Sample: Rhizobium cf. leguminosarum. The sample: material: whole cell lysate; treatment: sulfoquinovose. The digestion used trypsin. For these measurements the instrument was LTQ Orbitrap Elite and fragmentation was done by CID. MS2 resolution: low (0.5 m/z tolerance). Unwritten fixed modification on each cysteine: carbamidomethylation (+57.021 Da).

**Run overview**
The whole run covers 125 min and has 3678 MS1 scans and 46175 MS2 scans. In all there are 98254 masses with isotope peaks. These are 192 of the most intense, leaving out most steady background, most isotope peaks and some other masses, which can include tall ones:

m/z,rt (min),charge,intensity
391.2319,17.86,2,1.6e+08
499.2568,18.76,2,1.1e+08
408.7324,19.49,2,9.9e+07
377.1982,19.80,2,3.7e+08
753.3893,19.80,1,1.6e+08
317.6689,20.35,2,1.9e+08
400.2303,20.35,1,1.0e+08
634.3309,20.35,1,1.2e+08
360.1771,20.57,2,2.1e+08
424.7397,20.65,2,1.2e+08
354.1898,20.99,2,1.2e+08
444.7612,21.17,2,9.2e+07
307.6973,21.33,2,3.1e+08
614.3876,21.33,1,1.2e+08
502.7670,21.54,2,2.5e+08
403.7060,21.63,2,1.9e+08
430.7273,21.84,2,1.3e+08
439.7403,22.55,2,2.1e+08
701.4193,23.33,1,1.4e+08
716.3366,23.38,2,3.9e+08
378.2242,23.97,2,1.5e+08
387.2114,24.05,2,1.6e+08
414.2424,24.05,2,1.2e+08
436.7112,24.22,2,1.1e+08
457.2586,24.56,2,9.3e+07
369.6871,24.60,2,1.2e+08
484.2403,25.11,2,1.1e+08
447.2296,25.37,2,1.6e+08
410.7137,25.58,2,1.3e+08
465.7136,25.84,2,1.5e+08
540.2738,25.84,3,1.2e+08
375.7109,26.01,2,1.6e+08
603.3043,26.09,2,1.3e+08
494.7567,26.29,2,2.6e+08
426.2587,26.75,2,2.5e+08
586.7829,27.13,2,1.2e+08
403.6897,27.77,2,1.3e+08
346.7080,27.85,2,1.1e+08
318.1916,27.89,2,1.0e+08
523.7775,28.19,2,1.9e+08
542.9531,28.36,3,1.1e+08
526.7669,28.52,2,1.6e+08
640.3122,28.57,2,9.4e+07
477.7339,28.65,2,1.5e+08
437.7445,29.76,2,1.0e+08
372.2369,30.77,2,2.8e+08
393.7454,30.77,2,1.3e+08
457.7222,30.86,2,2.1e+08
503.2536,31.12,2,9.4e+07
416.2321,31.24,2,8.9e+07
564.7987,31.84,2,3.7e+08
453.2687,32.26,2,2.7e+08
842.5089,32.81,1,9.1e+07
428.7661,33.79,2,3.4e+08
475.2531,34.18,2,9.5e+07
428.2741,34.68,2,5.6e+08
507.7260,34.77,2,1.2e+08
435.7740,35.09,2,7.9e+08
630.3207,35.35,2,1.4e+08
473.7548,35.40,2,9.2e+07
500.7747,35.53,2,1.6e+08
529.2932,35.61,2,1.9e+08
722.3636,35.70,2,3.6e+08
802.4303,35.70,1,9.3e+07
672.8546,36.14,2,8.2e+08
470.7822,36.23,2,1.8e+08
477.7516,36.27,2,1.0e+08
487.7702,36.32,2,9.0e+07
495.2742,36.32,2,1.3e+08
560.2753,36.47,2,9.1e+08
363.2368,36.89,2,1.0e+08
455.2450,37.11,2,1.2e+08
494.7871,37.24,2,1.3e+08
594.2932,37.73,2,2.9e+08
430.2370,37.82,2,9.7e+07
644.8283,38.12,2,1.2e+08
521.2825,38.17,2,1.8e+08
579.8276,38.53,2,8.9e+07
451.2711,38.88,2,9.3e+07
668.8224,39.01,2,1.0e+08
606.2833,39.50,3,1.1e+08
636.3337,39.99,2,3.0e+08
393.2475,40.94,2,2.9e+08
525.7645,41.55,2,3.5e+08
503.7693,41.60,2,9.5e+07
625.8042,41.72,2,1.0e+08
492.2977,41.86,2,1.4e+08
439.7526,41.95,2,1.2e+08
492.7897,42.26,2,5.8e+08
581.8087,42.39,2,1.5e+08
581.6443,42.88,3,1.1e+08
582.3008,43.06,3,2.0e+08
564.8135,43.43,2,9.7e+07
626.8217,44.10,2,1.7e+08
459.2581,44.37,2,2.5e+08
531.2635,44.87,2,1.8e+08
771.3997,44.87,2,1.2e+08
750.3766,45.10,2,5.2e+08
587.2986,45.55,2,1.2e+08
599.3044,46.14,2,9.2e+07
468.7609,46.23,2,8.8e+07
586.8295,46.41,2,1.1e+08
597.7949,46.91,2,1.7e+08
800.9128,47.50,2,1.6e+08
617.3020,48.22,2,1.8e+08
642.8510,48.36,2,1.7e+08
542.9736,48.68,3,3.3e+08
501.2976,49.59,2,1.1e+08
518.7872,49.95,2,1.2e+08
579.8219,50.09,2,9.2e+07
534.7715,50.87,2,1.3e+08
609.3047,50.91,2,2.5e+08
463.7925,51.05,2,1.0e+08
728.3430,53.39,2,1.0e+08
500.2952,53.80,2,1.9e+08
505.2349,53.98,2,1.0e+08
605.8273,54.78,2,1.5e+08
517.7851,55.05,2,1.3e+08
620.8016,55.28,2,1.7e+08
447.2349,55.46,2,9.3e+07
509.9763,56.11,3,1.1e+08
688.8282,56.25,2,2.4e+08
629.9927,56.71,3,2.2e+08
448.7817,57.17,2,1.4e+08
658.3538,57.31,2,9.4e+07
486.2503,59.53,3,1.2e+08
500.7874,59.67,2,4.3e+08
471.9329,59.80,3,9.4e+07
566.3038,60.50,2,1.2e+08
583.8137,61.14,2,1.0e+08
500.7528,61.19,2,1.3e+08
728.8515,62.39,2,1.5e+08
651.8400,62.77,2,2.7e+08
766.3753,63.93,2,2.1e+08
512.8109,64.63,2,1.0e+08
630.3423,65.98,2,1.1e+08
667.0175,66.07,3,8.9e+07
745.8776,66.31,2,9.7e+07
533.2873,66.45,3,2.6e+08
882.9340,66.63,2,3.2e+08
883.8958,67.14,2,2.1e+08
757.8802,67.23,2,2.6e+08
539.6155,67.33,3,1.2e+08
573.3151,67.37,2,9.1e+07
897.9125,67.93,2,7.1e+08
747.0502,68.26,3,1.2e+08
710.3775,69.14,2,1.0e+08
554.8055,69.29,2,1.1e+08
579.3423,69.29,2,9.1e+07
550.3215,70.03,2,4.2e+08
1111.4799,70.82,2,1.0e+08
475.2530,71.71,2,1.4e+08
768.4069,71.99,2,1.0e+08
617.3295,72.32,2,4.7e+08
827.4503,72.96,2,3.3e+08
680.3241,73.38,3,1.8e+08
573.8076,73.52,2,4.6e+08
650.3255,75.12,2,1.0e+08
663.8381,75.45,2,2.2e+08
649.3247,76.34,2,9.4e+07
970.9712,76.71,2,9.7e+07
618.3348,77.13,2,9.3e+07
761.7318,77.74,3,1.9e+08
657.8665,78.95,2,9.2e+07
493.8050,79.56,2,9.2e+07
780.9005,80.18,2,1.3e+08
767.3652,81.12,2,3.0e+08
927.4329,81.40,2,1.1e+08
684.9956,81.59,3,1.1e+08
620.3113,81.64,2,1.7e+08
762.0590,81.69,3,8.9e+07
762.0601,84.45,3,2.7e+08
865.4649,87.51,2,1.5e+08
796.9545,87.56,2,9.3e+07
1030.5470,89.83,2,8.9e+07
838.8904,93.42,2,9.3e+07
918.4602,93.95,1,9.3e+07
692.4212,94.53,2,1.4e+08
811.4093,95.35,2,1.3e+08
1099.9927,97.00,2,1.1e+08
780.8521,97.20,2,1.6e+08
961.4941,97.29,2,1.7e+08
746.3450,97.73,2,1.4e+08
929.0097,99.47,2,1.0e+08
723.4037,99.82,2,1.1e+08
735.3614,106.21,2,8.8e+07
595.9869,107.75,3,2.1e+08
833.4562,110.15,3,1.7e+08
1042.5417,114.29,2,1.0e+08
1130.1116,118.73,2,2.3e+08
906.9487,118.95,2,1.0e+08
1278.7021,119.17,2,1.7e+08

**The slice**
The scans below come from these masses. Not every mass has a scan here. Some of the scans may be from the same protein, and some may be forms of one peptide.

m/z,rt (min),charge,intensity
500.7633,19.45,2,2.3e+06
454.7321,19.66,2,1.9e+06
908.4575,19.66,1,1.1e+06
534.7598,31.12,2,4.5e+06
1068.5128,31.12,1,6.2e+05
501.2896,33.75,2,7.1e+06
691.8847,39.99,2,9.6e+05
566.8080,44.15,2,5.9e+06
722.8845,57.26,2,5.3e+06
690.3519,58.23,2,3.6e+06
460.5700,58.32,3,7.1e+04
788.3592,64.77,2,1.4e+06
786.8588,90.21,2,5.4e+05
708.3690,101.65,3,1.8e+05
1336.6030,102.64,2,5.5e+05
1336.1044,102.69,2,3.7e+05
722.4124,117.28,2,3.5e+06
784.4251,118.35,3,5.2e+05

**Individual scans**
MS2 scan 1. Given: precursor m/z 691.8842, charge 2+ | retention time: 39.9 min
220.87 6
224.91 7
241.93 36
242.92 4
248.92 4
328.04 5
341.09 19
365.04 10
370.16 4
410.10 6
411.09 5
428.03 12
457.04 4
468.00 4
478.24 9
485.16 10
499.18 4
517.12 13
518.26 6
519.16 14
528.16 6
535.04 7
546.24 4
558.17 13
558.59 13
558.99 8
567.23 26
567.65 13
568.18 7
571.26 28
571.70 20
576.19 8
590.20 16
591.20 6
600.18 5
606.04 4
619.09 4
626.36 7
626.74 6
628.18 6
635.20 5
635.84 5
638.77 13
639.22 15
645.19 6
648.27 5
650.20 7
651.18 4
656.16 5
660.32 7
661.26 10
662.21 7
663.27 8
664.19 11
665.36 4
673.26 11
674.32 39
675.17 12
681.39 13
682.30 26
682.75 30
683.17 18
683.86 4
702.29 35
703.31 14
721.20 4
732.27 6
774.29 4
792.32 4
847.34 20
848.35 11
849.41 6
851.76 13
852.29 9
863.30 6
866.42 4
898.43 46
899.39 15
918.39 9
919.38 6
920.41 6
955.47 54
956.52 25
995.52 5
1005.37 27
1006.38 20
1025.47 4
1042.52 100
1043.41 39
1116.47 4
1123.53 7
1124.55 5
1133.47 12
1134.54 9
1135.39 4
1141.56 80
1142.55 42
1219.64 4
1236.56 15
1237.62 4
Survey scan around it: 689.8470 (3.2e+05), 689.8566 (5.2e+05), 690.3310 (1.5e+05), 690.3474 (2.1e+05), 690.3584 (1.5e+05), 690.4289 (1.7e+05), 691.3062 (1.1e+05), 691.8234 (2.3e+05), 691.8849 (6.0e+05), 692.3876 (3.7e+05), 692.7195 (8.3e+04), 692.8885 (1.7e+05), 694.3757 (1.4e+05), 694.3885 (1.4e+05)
Fragment annotation: 517.12 y4 | 645.19 y5 | 702.29 y6 | 898.43 y8 | 955.47 y9 | 478.24 y9²⁺ | 1042.52 y10 | 1141.56 y11 | 571.26 y11²⁺ | 341.09 b3 | 485.16 b5 | 681.39 b7 | 866.42 b9 | 995.52 b10 | 1236.56 b12 | 370.16 y3-H2O | 499.18 y4-H2O | 628.18 y5-NH3 | 1025.47 y10-NH3 | 410.10 b4-H2O | 663.27 b7-H2O | 1219.64 b12-NH3 | 682.75 precursor-H2O²⁺ | 518.26 y4 M+1 | 703.31 y6 M+1 | 899.39 y8 M+1 | 956.52 y9 M+1 | 1043.41 y10 M+1 | 1142.55 y11 M+1 | 1237.62 b12 M+1
First choice: LQVSGPVGQEQIK [confident, 99%]

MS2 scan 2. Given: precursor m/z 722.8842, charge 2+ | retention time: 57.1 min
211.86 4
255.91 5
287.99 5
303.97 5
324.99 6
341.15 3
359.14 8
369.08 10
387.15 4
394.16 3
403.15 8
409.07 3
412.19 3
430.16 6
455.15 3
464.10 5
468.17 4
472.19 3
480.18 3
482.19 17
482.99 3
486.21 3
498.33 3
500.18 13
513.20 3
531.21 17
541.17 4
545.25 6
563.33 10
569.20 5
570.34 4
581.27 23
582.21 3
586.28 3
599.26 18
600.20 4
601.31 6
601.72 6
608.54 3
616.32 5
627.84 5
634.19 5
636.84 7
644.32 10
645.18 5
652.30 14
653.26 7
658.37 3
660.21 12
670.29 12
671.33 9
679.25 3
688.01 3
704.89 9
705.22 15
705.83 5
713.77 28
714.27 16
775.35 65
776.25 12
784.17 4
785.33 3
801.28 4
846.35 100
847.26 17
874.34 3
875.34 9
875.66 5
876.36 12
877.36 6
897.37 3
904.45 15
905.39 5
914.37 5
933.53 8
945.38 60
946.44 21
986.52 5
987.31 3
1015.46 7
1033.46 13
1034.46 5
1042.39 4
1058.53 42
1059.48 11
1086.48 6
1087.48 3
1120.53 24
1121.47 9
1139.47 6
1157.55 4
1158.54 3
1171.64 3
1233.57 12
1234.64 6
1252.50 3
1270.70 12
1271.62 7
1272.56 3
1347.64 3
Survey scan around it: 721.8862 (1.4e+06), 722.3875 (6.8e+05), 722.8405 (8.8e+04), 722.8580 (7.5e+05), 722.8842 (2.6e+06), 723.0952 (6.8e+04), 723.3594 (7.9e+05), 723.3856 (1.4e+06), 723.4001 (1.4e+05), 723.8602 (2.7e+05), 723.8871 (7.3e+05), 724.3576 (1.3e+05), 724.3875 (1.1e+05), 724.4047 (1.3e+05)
Fragment annotation: 430.16 y4 | 545.25 y5 | 660.21 y6 | 775.35 y7 | 846.35 y8 | 945.38 y9 | 1058.53 y10 | 1171.64 y11 | 586.28 y11²⁺ | 387.15 b4 | 500.18 b5 | 599.26 b6 | 670.29 b7 | 1015.46 b10 | 1086.48 b11 | 1157.55 b12 | 1270.70 b13 | 341.15 y3-H2O | 412.19 y4-H2O | 369.08 b4-H2O | 482.19 b5-H2O | 581.27 b6-H2O | 652.30 b7-H2O | 1139.47 b12-H2O | 1252.50 b13-H2O | 472.19 a5 | 713.77 precursor-H2O²⁺ | 482.99 b5-H2O M+1 | 582.21 b6-H2O M+1 | 600.20 b6 M+1 | 653.26 b7-H2O M+1 | 776.25 y7 M+1 | 847.26 y8 M+1 | 946.44 y9 M+1 | 1059.48 y10 M+1 | 1087.48 b11 M+1 | 1158.54 b12 M+1 | 1271.62 b13 M+1
First choice: TATILVADDDAAIR [confident, 99%]

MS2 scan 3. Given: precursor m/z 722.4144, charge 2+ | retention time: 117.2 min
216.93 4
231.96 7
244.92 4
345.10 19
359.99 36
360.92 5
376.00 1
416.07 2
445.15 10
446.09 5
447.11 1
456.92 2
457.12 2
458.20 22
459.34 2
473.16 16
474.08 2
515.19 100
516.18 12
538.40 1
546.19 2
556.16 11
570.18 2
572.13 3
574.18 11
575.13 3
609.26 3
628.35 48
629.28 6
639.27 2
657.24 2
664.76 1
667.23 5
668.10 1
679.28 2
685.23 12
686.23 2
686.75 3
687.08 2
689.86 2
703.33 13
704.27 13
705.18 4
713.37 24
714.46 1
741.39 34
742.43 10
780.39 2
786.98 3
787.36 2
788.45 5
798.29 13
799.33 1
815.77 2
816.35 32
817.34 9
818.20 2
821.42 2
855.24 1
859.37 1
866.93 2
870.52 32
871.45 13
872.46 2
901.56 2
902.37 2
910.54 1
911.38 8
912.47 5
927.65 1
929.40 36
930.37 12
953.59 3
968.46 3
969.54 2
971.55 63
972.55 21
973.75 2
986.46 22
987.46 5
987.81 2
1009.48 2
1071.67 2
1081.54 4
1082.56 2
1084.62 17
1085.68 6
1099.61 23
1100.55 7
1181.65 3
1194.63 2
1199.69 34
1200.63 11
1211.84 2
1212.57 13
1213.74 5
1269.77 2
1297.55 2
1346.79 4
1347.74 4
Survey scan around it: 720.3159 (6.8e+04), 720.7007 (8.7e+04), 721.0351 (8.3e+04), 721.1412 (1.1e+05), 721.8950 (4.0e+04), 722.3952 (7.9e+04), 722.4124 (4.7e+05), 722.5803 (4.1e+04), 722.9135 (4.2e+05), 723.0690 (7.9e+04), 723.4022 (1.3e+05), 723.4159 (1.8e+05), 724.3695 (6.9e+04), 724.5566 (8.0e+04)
Fragment annotation: 231.96 y2 | 345.10 y3 | 458.20 y4 | 515.19 y5 | 628.35 y6 | 741.39 y7 | 870.52 y8 | 971.55 y9 | 1084.62 y10 | 1199.69 y11 | 1346.79 y12 | 244.92 b2 | 359.99 b3 | 473.16 b4 | 574.18 b5 | 703.33 b6 | 816.35 b7 | 929.40 b8 | 986.46 b9 | 1099.61 b10 | 1212.57 b11 | 1269.77 b12 | 953.59 y9-H2O | 1181.65 y11-H2O | 556.16 b5-H2O | 685.23 b6-H2O | 798.29 b7-H2O | 911.38 b8-H2O | 968.46 b9-H2O | 1081.54 b10-H2O | 445.15 a4 | 546.19 a5 | 788.45 a7 | 713.37 precursor-H2O²⁺ | 360.92 b3 M+1 | 459.34 y4 M+1 | 474.08 b4 M+1 | 516.18 y5 M+1 | 575.13 b5 M+1 | 629.28 y6 M+1 | 686.23 b6-H2O M+1 | 742.43 y7 M+1 | 799.33 b7-H2O M+1 | 817.34 b7 M+1 | 871.45 y8 M+1 | 912.47 b8-H2O M+1 | 930.37 b8 M+1 | 969.54 b9-H2O M+1 | 972.55 y9 M+1 | 987.46 b9 M+1 | 1082.56 b10-H2O M+1 | 1085.68 y10 M+1 | 1100.55 b10 M+1 | 1200.63 y11 M+1 | 1213.74 b11 M+1 | 1347.74 y12 M+1
First choice: PFDLTELIGIIGR [confident, 99%]

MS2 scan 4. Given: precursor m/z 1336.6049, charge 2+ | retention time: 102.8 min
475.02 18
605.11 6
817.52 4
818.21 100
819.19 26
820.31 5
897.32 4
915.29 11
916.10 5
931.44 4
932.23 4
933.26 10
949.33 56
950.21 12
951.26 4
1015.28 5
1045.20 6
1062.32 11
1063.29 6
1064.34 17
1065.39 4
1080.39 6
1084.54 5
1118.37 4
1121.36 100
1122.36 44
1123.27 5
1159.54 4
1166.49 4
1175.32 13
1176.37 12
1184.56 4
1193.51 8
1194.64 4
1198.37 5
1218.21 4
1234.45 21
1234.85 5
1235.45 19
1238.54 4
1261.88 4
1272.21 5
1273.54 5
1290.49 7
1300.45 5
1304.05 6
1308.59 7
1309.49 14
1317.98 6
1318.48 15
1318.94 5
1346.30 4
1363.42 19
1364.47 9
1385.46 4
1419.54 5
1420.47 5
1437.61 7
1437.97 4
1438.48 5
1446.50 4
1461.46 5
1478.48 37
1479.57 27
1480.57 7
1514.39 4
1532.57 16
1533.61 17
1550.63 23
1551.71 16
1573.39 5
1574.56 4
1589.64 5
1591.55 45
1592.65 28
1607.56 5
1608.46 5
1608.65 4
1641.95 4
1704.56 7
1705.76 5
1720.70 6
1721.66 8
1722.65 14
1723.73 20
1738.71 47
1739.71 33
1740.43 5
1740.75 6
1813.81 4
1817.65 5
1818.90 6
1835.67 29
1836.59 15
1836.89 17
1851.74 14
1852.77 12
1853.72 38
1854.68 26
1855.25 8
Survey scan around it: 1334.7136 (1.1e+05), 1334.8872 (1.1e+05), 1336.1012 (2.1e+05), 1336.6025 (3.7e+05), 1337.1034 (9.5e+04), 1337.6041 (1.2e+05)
Fragment annotation: 475.02 y4 | 818.21 y7 | 949.33 y8 | 1064.34 y9 | 1121.36 y10 | 1234.45 y11 | 1363.42 y12 | 1478.48 y13 | 1591.55 y14 | 1738.71 y15 | 1851.74 y16 | 605.11 b5 | 933.26 b9 | 1080.39 b10 | 1193.51 b11 | 1308.59 b12 | 1437.61 b13 | 1550.63 b14 | 1607.56 b15 | 1722.65 b16 | 1853.72 b17 | 932.23 y8-NH3 | 1461.46 y13-NH3 | 1720.70 y15-H2O | 1721.66 y15-NH3 | 915.29 b9-H2O | 1062.32 b10-H2O | 1290.49 b12-H2O | 1419.54 b13-H2O | 1532.57 b14-H2O | 1533.61 b14-NH3 | 1589.64 b15-H2O | 1835.67 b17-H2O | 819.19 y7 M+1 | 916.10 b9-H2O M+1 | 950.21 y8 M+1 | 1065.39 y9 M+1 | 1122.36 y10 M+1 | 1194.64 b11 M+1 | 1364.47 y12 M+1 | 1479.57 y13 M+1 | 1551.71 b14 M+1 | 1592.65 y14 M+1 | 1608.46 b15 M+1 | 1739.71 y15 M+1 | 1836.59 b17-H2O M+1 | 1852.77 y16 M+1 | 1854.68 b17 M+1
First choice: FEQAEGGTLFLDEIGDMPMDAQTR as its M+1 isotope [confident, 99%]

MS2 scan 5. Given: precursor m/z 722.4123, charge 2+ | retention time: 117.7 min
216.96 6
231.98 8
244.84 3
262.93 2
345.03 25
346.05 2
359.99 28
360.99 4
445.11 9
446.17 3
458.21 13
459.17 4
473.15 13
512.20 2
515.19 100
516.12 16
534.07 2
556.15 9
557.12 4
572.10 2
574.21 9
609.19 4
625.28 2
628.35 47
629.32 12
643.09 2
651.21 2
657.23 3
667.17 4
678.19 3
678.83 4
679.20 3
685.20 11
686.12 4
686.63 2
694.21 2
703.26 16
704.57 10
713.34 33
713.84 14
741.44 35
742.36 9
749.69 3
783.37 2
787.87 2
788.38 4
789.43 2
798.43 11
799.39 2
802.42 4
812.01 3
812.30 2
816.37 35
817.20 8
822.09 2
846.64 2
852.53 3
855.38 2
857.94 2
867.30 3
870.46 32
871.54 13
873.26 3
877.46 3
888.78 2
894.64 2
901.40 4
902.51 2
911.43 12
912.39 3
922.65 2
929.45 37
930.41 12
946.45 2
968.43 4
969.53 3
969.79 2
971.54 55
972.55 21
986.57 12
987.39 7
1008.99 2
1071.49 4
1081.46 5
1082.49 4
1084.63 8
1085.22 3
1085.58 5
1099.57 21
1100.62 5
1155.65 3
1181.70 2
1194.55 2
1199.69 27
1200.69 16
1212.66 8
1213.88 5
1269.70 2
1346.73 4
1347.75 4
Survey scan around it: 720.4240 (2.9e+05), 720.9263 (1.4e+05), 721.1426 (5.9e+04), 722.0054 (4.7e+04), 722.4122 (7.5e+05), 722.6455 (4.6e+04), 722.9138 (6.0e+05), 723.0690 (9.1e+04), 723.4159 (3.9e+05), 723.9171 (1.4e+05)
Same precursor as scan 3. Recurring here: that scan's y5, y6, y7, y8, y9, y10, y11 and y12.
Fragment annotation: 231.98 y2 | 345.03 y3 | 458.21 y4 | 515.19 y5 | 628.35 y6 | 741.44 y7 | 870.46 y8 | 971.54 y9 | 1084.63 y10 | 1199.69 y11 | 1346.73 y12 | 359.99 b3 | 473.15 b4 | 574.21 b5 | 703.26 b6 | 816.37 b7 | 929.45 b8 | 986.57 b9 | 1099.57 b10 | 1212.66 b11 | 1269.70 b12 | 852.53 y8-H2O | 1181.70 y11-H2O | 556.15 b5-H2O | 685.20 b6-H2O | 798.43 b7-H2O | 911.43 b8-H2O | 968.43 b9-H2O | 1081.46 b10-H2O | 1194.55 b11-H2O | 445.11 a4 | 788.38 a7 | 901.40 a8 | 713.34 precursor-H2O²⁺ | 360.99 b3 M+1 | 459.17 y4 M+1 | 516.12 y5 M+1 | 629.32 y6 M+1 | 686.12 b6-H2O M+1 | 742.36 y7 M+1 | 799.39 b7-H2O M+1 | 817.20 b7 M+1 | 871.54 y8 M+1 | 912.39 b8-H2O M+1 | 930.41 b8 M+1 | 969.53 b9-H2O M+1 | 972.55 y9 M+1 | 987.39 b9 M+1 | 1082.49 b10-H2O M+1 | 1100.62 b10 M+1 | 1200.69 y11 M+1 | 1347.75 y12 M+1
First choice: PFDLTELIGIIGR [confident, 99%]

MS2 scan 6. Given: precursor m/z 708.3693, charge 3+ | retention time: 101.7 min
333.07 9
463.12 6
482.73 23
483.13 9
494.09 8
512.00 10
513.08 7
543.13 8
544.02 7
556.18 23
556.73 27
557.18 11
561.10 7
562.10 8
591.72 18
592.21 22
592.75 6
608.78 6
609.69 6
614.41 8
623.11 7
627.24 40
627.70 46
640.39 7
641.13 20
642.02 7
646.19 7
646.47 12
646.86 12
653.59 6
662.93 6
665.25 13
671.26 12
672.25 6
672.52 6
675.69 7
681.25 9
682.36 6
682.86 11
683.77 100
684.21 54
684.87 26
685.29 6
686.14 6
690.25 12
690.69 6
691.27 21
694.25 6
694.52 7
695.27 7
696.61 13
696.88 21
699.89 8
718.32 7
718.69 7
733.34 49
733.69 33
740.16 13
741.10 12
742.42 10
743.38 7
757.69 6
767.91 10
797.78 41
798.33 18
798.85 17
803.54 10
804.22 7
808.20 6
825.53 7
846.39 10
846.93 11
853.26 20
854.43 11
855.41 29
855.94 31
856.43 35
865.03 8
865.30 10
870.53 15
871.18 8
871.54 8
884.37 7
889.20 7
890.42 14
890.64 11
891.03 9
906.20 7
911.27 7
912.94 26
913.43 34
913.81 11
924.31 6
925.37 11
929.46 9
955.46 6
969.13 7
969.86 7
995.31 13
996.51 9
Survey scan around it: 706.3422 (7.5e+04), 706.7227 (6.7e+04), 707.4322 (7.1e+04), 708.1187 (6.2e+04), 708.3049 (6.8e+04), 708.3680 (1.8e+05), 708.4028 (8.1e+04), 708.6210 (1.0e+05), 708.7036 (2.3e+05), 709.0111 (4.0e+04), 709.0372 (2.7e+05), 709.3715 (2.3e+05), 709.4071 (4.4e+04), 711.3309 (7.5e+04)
Fragment annotation: nothing assigned
First choice: unidentified

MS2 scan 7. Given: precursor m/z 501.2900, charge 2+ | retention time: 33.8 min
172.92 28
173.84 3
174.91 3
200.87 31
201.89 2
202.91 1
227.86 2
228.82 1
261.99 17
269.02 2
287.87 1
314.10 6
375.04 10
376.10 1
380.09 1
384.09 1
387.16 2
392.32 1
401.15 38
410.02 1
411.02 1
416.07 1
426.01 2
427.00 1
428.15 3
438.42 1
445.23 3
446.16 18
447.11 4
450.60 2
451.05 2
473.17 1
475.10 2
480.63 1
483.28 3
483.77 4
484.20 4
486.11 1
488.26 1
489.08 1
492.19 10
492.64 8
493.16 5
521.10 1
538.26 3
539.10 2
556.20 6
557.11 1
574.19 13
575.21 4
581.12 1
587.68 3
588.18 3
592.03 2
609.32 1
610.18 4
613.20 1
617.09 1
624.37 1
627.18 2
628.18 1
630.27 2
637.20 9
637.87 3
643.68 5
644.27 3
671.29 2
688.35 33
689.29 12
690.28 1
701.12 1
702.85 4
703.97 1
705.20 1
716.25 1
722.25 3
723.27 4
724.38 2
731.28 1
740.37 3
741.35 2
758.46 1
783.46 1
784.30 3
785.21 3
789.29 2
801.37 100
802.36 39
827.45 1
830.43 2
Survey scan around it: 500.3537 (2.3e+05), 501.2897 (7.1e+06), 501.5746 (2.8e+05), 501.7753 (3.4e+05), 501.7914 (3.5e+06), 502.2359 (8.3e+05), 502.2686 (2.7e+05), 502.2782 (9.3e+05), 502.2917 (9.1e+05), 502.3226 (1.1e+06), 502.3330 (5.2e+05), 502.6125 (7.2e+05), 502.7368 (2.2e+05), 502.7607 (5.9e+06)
Fragment annotation: 174.91 y1 | 261.99 y2 | 375.04 y3 | 446.16 y4 | 574.19 y5 | 688.35 y6 | 801.37 y7 | 401.15 y7²⁺ | 200.87 b2 | 314.10 b3 | 627.18 b6 | 740.37 b7 | 784.30 y7-NH3 | 538.26 b5-H2O | 610.18 b6-NH3 | 722.25 b7-H2O | 723.27 b7-NH3 | 172.92 a2 | 492.19 precursor-H2O²⁺ | 376.10 y3 M+1 | 447.11 y4 M+1 | 575.21 y5 M+1 | 689.29 y6 M+1 | 724.38 b7-NH3 M+1 | 741.35 b7 M+1 | 802.36 y7 M+1
First choice: TVLNQALSR [confident, 99%]

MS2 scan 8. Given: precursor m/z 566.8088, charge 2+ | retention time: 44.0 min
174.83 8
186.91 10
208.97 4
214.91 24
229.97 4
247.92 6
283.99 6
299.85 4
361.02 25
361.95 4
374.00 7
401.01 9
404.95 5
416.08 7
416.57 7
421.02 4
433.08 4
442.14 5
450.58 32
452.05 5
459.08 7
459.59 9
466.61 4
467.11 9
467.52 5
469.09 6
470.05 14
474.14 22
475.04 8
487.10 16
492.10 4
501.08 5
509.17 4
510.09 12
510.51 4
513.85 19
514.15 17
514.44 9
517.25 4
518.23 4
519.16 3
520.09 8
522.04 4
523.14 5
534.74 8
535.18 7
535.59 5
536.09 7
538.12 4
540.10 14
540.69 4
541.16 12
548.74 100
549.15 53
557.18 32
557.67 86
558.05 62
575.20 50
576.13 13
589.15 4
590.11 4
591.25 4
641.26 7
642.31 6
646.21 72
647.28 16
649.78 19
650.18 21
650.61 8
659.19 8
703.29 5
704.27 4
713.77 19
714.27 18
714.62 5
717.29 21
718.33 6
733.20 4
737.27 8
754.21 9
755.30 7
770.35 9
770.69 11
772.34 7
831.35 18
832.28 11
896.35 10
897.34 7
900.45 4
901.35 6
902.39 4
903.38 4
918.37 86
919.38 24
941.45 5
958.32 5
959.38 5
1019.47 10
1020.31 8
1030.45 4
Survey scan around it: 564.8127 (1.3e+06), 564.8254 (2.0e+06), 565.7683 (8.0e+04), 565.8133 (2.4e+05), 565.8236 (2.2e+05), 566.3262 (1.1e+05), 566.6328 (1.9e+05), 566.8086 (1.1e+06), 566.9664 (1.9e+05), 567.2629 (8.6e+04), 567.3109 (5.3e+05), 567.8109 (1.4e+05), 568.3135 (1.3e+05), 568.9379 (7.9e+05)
Fragment annotation: 361.02 y2 | 474.14 y3 | 575.20 y4 | 646.21 y5 | 717.29 y6 | 831.35 y7 | 918.37 y8 | 459.59 y8²⁺ | 1019.47 y9 | 510.09 y9²⁺ | 214.91 b2 | 416.08 b4 | 487.10 b5 | 659.19 b7 | 772.34 b8 | 958.32 b9 | 901.35 y8-NH3 | 450.58 y8-H2O²⁺ | 283.99 b3-H2O | 469.09 b5-H2O | 470.05 b5-NH3 | 540.10 b6-H2O | 641.26 b7-H2O | 754.21 b8-H2O | 557.67 precursor-H2O²⁺ | 361.95 y2 M+1 | 475.04 y3 M+1 | 576.13 y4 M+1 | 647.28 y5 M+1 | 718.33 y6 M+1 | 832.28 y7 M+1 | 902.39 y8-NH3 M+1 | 919.38 y8 M+1 | 1020.31 y9 M+1
First choice: ITSNAATLWR [confident, 99%]

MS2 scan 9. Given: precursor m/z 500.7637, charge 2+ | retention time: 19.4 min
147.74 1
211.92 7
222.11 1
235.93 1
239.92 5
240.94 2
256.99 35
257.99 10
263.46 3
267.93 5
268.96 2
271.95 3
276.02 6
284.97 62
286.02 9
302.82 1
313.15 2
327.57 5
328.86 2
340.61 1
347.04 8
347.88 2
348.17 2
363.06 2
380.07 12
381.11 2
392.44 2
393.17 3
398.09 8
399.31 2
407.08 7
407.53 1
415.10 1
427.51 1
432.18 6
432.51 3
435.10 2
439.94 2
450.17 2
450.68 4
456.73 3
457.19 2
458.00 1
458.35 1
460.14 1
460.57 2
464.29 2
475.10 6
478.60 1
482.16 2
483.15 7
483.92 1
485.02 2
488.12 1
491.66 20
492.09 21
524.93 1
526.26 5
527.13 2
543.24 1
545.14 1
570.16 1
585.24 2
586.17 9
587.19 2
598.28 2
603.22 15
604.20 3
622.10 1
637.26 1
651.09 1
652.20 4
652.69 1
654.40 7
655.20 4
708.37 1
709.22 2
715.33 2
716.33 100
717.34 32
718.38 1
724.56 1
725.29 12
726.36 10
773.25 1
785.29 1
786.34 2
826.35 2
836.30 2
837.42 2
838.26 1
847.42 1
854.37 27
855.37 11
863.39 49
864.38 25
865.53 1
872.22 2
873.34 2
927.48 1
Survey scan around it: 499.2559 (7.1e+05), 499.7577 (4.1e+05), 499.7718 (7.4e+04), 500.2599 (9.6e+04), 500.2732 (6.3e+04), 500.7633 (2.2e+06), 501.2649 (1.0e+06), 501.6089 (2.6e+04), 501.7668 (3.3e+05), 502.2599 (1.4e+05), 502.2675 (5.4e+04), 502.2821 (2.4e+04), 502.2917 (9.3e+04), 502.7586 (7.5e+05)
Fragment annotation: 276.02 y2 | 347.04 y3 | 475.10 y4 | 603.22 y5 | 716.33 y6 | 863.39 y7 | 432.18 y7²⁺ | 284.97 b2 | 398.09 b3 | 526.26 b4 | 654.40 b5 | 725.29 b6 | 854.37 b7 | 457.19 y4-H2O | 585.24 y5-H2O | 586.17 y5-NH3 | 380.07 b3-H2O | 256.99 a2 | 491.66 precursor-H2O²⁺ | 381.11 b3-H2O M+1 | 527.13 b4 M+1 | 587.19 y5-NH3 M+1 | 604.20 y5 M+1 | 717.34 y6 M+1 | 855.37 b7 M+1 | 864.38 y7 M+1
First choice: HFIQQAEK [confident, 99%]

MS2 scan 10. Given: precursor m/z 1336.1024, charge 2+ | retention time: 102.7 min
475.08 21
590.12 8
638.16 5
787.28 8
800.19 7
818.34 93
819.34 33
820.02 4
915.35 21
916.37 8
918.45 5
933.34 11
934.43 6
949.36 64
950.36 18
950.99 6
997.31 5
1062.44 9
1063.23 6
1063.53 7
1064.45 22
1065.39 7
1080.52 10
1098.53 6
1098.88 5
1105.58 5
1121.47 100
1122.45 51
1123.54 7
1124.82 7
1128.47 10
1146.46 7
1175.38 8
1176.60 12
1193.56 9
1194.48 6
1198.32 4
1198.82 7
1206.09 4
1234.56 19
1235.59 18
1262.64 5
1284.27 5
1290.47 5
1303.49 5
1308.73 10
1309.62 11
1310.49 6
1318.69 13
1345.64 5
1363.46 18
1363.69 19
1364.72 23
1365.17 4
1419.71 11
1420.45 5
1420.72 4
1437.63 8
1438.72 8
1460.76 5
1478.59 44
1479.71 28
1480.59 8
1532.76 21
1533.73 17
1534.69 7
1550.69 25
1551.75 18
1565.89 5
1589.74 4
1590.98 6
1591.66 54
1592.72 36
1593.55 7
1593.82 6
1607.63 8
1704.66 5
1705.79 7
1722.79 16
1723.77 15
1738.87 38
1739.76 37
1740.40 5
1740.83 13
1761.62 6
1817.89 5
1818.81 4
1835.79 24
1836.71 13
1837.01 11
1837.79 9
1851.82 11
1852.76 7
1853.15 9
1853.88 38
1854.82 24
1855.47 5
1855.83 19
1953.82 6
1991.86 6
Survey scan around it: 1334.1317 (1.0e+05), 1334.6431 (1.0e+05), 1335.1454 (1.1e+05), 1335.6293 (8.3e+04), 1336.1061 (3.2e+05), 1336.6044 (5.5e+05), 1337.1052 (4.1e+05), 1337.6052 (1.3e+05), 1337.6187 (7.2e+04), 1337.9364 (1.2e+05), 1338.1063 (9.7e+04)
Fragment annotation: 475.08 y4 | 590.12 y5 | 818.34 y7 | 949.36 y8 | 1064.45 y9 | 1121.47 y10 | 1234.56 y11 | 1363.69 y12 | 1478.59 y13 | 1591.66 y14 | 1738.87 y15 | 1851.82 y16 | 1098.53 y20²⁺ | 1262.64 y23²⁺ | 933.34 b9 | 1080.52 b10 | 1193.56 b11 | 1437.63 b13 | 1550.69 b14 | 1607.63 b15 | 1722.79 b16 | 1853.88 b17 | 1345.64 y12-H2O | 787.28 y14-H2O²⁺ | 1991.86 y18-H2O | 915.35 b9-H2O | 1062.44 b10-H2O | 1176.60 b11-NH3 | 1290.47 b12-H2O | 1419.71 b13-H2O | 1532.76 b14-H2O | 1589.74 b15-H2O | 1704.66 b16-H2O | 1705.79 b16-NH3 | 1835.79 b17-H2O | 819.34 y7 M+1 | 934.43 b9 M+1 | 950.36 y8 M+1 | 1065.39 y9 M+1 | 1122.45 y10 M+1 | 1194.48 b11 M+1 | 1235.59 y11 M+1 | 1438.72 b13 M+1 | 1479.71 y13 M+1 | 1533.73 b14-H2O M+1 | 1551.75 b14 M+1 | 1592.72 y14 M+1 | 1723.77 b16 M+1 | 1739.76 y15 M+1 | 1836.71 b17-H2O M+1 | 1852.76 y16 M+1 | 1854.82 b17 M+1
First choice: FEQAEGGTLFLDEIGDMPMDAQTR [confident, 99%]

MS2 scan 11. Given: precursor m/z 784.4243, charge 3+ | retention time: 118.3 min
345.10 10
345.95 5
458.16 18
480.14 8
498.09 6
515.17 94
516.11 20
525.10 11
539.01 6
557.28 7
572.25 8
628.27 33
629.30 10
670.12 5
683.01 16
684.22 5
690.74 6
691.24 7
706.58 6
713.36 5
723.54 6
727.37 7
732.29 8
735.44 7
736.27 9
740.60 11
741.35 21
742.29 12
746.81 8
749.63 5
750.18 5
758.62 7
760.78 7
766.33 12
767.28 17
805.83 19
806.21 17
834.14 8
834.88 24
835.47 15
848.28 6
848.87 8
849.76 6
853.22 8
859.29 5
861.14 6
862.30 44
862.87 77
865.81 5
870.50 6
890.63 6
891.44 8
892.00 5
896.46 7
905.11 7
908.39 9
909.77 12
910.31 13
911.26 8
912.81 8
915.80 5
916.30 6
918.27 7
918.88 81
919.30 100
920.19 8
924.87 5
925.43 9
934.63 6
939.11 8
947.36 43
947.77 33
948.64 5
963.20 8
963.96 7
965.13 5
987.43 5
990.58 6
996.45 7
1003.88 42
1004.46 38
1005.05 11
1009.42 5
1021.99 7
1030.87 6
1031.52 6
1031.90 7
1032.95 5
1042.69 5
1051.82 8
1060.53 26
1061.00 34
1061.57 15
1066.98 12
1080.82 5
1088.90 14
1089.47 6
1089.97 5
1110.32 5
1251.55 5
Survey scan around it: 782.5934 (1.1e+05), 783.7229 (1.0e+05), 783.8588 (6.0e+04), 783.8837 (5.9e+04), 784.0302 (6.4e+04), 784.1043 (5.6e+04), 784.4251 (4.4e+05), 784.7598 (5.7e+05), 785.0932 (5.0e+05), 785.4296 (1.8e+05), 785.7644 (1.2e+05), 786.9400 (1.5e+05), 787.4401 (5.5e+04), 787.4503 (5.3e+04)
Against scan 3, the neutral mass is about 907.44 Da heavier. Shared peaks include scan 3's y3, y4, y5, y6, y7 and y8.
Fragment annotation: 345.10 y3 | 458.16 y4 | 515.17 y5 | 628.27 y6 | 741.35 y7 | 870.50 y8 | 834.88 y15²⁺ | 891.44 y16²⁺ | 908.39 b8 | 690.74 b12²⁺ | 805.83 b14²⁺ | 862.87 b15²⁺ | 919.30 b16²⁺ | 947.36 b17²⁺ | 1003.88 b18²⁺ | 1061.00 b19²⁺ | 1088.90 b20²⁺ | 910.31 b16-NH3²⁺ or b16-H2O²⁺ | 516.11 y5 M+1 | 629.30 y6 M+1 | 742.29 y7 M+1
First choice: GAYDYLPKPFDLTELIGIIGR [confident, 99%]

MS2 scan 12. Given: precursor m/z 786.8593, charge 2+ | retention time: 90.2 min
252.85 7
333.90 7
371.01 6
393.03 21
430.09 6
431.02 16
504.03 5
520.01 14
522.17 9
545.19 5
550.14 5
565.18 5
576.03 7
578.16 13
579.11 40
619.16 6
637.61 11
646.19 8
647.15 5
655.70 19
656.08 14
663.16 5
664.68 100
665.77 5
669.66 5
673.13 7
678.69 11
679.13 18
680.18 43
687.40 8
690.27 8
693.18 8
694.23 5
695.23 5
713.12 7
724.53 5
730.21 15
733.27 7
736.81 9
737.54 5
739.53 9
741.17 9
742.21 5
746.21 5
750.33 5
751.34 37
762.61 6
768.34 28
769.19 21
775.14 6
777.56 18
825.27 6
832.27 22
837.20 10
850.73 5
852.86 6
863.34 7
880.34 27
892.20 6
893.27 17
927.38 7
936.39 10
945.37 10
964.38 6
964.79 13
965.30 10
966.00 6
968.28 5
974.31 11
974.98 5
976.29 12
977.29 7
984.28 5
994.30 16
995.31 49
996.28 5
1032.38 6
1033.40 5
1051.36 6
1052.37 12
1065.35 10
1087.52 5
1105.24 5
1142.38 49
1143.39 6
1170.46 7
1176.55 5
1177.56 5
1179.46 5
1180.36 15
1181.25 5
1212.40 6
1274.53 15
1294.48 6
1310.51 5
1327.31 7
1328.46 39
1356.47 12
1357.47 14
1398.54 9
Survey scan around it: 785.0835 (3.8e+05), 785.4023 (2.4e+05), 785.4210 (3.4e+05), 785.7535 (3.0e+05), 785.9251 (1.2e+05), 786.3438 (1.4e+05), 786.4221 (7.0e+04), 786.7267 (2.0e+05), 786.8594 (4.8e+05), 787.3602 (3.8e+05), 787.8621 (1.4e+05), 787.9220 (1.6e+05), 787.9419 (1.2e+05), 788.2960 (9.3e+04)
Fragment annotation: 393.03 y3 | 522.17 y4 | 579.11 y5 | 680.18 y6 | 751.34 y7 | 880.34 y8 | 995.31 y9 | 1142.38 y10 | 1328.46 y11 | 664.68 y11²⁺ | 730.21 y12²⁺ | 431.02 b3 | 578.16 b4 | 693.18 b5 | 893.27 b7 | 994.30 b8 | 1051.36 b9 | 1180.36 b10 | 1398.54 b12 | 663.16 y6-NH3 | 733.27 y7-H2O | 863.34 y8-NH3 | 655.70 y11-H2O²⁺ | 976.29 b8-H2O | 550.14 a4 | 777.56 precursor-H2O²⁺ | 996.28 y9 M+1 | 1143.39 y10 M+1 | 1181.25 b10 M+1
First choice: LMWFDEATGEFAR [confident, 99%]

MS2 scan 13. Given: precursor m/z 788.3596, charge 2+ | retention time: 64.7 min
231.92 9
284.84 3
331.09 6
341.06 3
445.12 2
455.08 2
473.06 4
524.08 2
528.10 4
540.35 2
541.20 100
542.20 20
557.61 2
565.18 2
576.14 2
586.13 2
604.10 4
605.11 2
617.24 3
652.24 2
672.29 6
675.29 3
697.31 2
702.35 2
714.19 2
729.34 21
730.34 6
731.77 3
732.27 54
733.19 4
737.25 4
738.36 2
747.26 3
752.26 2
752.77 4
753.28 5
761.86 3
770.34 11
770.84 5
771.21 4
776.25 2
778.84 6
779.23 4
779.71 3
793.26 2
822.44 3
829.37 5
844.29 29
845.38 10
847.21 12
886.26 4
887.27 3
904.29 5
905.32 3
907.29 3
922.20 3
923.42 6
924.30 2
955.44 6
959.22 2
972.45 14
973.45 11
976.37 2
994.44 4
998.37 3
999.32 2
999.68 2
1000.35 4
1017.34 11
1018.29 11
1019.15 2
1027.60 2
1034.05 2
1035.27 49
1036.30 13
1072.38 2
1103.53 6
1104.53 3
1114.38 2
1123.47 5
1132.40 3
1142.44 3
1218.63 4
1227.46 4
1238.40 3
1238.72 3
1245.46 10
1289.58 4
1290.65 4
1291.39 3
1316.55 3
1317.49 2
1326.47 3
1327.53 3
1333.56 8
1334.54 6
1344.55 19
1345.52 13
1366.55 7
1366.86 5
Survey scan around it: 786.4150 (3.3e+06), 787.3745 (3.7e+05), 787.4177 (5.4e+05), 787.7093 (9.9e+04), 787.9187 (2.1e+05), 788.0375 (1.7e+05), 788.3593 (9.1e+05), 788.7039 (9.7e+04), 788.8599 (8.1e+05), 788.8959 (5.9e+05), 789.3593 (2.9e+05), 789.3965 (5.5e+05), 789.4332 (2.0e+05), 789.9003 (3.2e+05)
Fragment annotation: 231.92 y2 | 331.09 y3 | 541.20 y5 | 672.29 y6 | 729.34 y7 | 844.29 y8 | 972.45 y9 | 1103.53 y10 | 1333.56 y12 | 473.06 b4 | 604.10 b5 | 732.27 b6 | 847.21 b7 | 904.29 b8 | 1035.27 b9 | 1132.40 b10 | 1245.46 b11 | 1344.55 b12 | 455.08 b4-H2O | 586.13 b5-H2O | 714.19 b6-H2O | 886.26 b8-H2O | 1017.34 b9-H2O | 1114.38 b10-H2O | 1227.46 b11-H2O | 1326.47 b12-H2O | 445.12 a4 | 576.14 a5 | 542.20 y5 M+1 | 730.34 y7 M+1 | 733.19 b6 M+1 | 845.38 y8 M+1 | 905.32 b8 M+1 | 973.45 y9 M+1 | 1036.30 b9 M+1 | 1104.53 y10 M+1 | 1334.54 y12 M+1 | 1345.52 b12 M+1
First choice: LEDDMQDGMPLVGR [confident, 99%]

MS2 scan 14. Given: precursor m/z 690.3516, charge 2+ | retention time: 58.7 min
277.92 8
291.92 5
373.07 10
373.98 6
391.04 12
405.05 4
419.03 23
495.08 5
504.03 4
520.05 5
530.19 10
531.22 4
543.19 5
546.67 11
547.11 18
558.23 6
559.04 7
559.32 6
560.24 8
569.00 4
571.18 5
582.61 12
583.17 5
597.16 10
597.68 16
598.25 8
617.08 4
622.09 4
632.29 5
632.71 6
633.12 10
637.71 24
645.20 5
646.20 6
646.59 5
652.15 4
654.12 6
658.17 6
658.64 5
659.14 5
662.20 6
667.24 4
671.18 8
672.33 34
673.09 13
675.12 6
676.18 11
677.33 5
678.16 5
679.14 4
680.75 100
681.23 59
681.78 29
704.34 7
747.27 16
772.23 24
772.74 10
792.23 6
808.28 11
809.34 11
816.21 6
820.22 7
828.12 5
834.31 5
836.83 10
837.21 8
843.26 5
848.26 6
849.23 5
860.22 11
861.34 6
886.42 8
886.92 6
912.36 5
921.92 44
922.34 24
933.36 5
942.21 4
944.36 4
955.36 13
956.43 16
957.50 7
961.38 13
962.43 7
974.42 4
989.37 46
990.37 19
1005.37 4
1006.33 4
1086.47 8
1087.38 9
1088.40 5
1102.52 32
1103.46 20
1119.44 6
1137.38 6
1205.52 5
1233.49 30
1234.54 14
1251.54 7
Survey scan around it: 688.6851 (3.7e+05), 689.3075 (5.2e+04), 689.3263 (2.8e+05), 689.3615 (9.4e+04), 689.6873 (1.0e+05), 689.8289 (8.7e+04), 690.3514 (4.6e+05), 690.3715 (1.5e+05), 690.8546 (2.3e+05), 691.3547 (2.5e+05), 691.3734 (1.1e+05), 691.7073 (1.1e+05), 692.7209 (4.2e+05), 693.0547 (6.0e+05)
Fragment annotation: 277.92 y2 | 633.12 y5 | 704.34 y6 | 961.38 y8 | 419.03 b3 | 547.11 b4 | 676.18 b5 | 747.27 b6 | 860.22 b7 | 989.37 b8 | 1102.52 b9 | 1233.49 b10 | 373.07 y3-H2O | 944.36 y8-NH3 | 530.19 b4-NH3 | 658.17 b5-H2O | 843.26 b7-NH3 | 391.04 a3 or y3 | 681.23 precursor-H2O²⁺ | 531.22 b4-NH3 M+1 | 677.33 b5 M+1 | 861.34 b7 M+1 | 962.43 y8 M+1 | 990.37 b8 M+1 | 1103.46 b9 M+1 | 1234.54 b10 M+1
First choice: RFDQEALELMK [confident, 99%]

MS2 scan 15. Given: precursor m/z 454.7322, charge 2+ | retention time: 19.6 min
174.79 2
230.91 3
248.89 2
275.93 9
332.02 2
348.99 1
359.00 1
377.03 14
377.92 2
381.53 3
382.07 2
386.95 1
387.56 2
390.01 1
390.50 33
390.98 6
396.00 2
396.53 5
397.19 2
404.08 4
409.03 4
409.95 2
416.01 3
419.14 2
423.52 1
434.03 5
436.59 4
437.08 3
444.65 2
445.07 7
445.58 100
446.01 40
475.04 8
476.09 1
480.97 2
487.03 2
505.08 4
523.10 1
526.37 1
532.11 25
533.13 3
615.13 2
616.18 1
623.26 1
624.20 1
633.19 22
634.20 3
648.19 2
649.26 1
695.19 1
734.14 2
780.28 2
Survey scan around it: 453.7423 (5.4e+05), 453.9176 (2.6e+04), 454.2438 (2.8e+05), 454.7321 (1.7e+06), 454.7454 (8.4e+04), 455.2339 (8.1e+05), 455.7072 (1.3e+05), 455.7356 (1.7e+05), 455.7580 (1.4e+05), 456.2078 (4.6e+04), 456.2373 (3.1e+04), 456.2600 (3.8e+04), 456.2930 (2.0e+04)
Fragment annotation: 404.08 y3 | 475.04 y4 | 532.11 y5 | 633.19 y6 | 390.50 y7²⁺ | 377.03 b4 | 434.03 b5 | 505.08 b6 | 734.14 b8 | 416.01 b5-H2O | 275.93 b3 or y2 | 445.58 precursor-H2O²⁺ | 377.92 b4 M+1 | 476.09 y4 M+1 | 533.13 y5 M+1 | 634.20 y6 M+1
First choice: GAFTGAQTR [confident, 99%]

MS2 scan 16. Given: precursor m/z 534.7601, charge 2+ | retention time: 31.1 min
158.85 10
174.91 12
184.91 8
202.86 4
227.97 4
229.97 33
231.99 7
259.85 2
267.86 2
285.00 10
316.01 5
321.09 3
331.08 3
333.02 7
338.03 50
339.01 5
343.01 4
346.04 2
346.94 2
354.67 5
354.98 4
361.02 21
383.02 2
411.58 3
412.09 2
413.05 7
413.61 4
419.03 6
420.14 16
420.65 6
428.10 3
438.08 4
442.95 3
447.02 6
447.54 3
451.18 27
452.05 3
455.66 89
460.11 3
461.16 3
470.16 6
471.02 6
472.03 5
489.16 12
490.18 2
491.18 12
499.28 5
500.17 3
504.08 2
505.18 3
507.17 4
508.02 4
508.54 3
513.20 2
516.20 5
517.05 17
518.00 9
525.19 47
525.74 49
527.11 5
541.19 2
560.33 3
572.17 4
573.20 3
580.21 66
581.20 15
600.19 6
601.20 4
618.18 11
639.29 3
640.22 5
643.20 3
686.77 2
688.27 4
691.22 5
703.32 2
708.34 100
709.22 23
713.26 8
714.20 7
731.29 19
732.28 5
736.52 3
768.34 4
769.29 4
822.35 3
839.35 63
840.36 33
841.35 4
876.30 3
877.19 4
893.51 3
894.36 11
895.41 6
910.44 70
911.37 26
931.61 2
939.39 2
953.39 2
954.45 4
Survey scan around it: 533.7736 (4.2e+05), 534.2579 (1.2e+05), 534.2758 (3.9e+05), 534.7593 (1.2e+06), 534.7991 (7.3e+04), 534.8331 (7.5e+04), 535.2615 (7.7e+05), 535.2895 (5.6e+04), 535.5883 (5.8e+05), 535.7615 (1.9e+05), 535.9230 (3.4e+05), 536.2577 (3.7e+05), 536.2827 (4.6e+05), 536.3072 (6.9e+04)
Fragment annotation: 174.91 y1 | 338.03 y2 | 451.18 y3 | 580.21 y4 | 708.34 y5 | 839.35 y6 | 420.14 y6²⁺ | 910.44 y7 | 455.66 y7²⁺ | 491.18 y8²⁺ | 158.85 b2 | 229.97 b3 | 361.02 b4 | 489.16 b5 | 618.18 b6 | 731.29 b7 | 894.36 b8 | 321.09 y2-NH3 | 691.22 y5-NH3 | 822.35 y6-NH3 | 600.19 b6-H2O | 713.26 b7-H2O | 876.30 b8-H2O | 525.74 precursor-H2O²⁺ | 452.05 y3 M+1 | 490.18 b5 M+1 | 581.20 y4 M+1 | 709.22 y5 M+1 | 732.28 b7 M+1 | 840.36 y6 M+1 | 895.41 b8 M+1 | 911.37 y7 M+1
First choice: SAAMQEIYR [confident, 99%]

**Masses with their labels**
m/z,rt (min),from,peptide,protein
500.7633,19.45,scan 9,HFIQQAEK,ntrC
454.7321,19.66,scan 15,GAFTGAQTR,ntrC
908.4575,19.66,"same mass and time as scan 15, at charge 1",GAFTGAQTR,ntrC
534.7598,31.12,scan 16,SAAMQEIYR,ntrC
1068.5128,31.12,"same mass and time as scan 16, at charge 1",SAAMQEIYR,ntrC
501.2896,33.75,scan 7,TVLNQALSR,ntrC
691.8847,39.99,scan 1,LQVSGPVGQEQIK,DUF4384 domain-containing protein (A0A6P0B3I3)
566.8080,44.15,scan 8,ITSNAATLWR,ntrC
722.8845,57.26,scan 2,TATILVADDDAAIR,ntrC
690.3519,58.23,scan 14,RFDQEALELMK,ntrC
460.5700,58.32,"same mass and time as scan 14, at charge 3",RFDQEALELMK,ntrC
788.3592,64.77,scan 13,LEDDMQDGMPLVGR,ntrC
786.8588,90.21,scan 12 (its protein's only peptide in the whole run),LMWFDEATGEFAR,nuoN (rests on one peptide)
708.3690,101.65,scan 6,no label,-
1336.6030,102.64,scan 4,FEQAEGGTLFLDEIGDMPMDAQTR as its M+1 isotope,ntrC
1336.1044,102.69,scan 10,FEQAEGGTLFLDEIGDMPMDAQTR,ntrC
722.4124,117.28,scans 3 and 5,PFDLTELIGIIGR,ntrC
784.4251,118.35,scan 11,GAYDYLPKPFDLTELIGIIGR,ntrC

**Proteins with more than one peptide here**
- Scans 2, 3, 4, 5, 7, 8, 9, 10, 11, 13, 14, 15 and 16: 11 peptides of DNA-binding transcriptional regulator NtrC (ntrC, A0A1S9G7J8, Rhizobium laguerreae). These scans cover residues 2-24, 31-40, 96-116, 128-150, 213-221, 226-249, 322-329 and 336-346 of its 483 residues.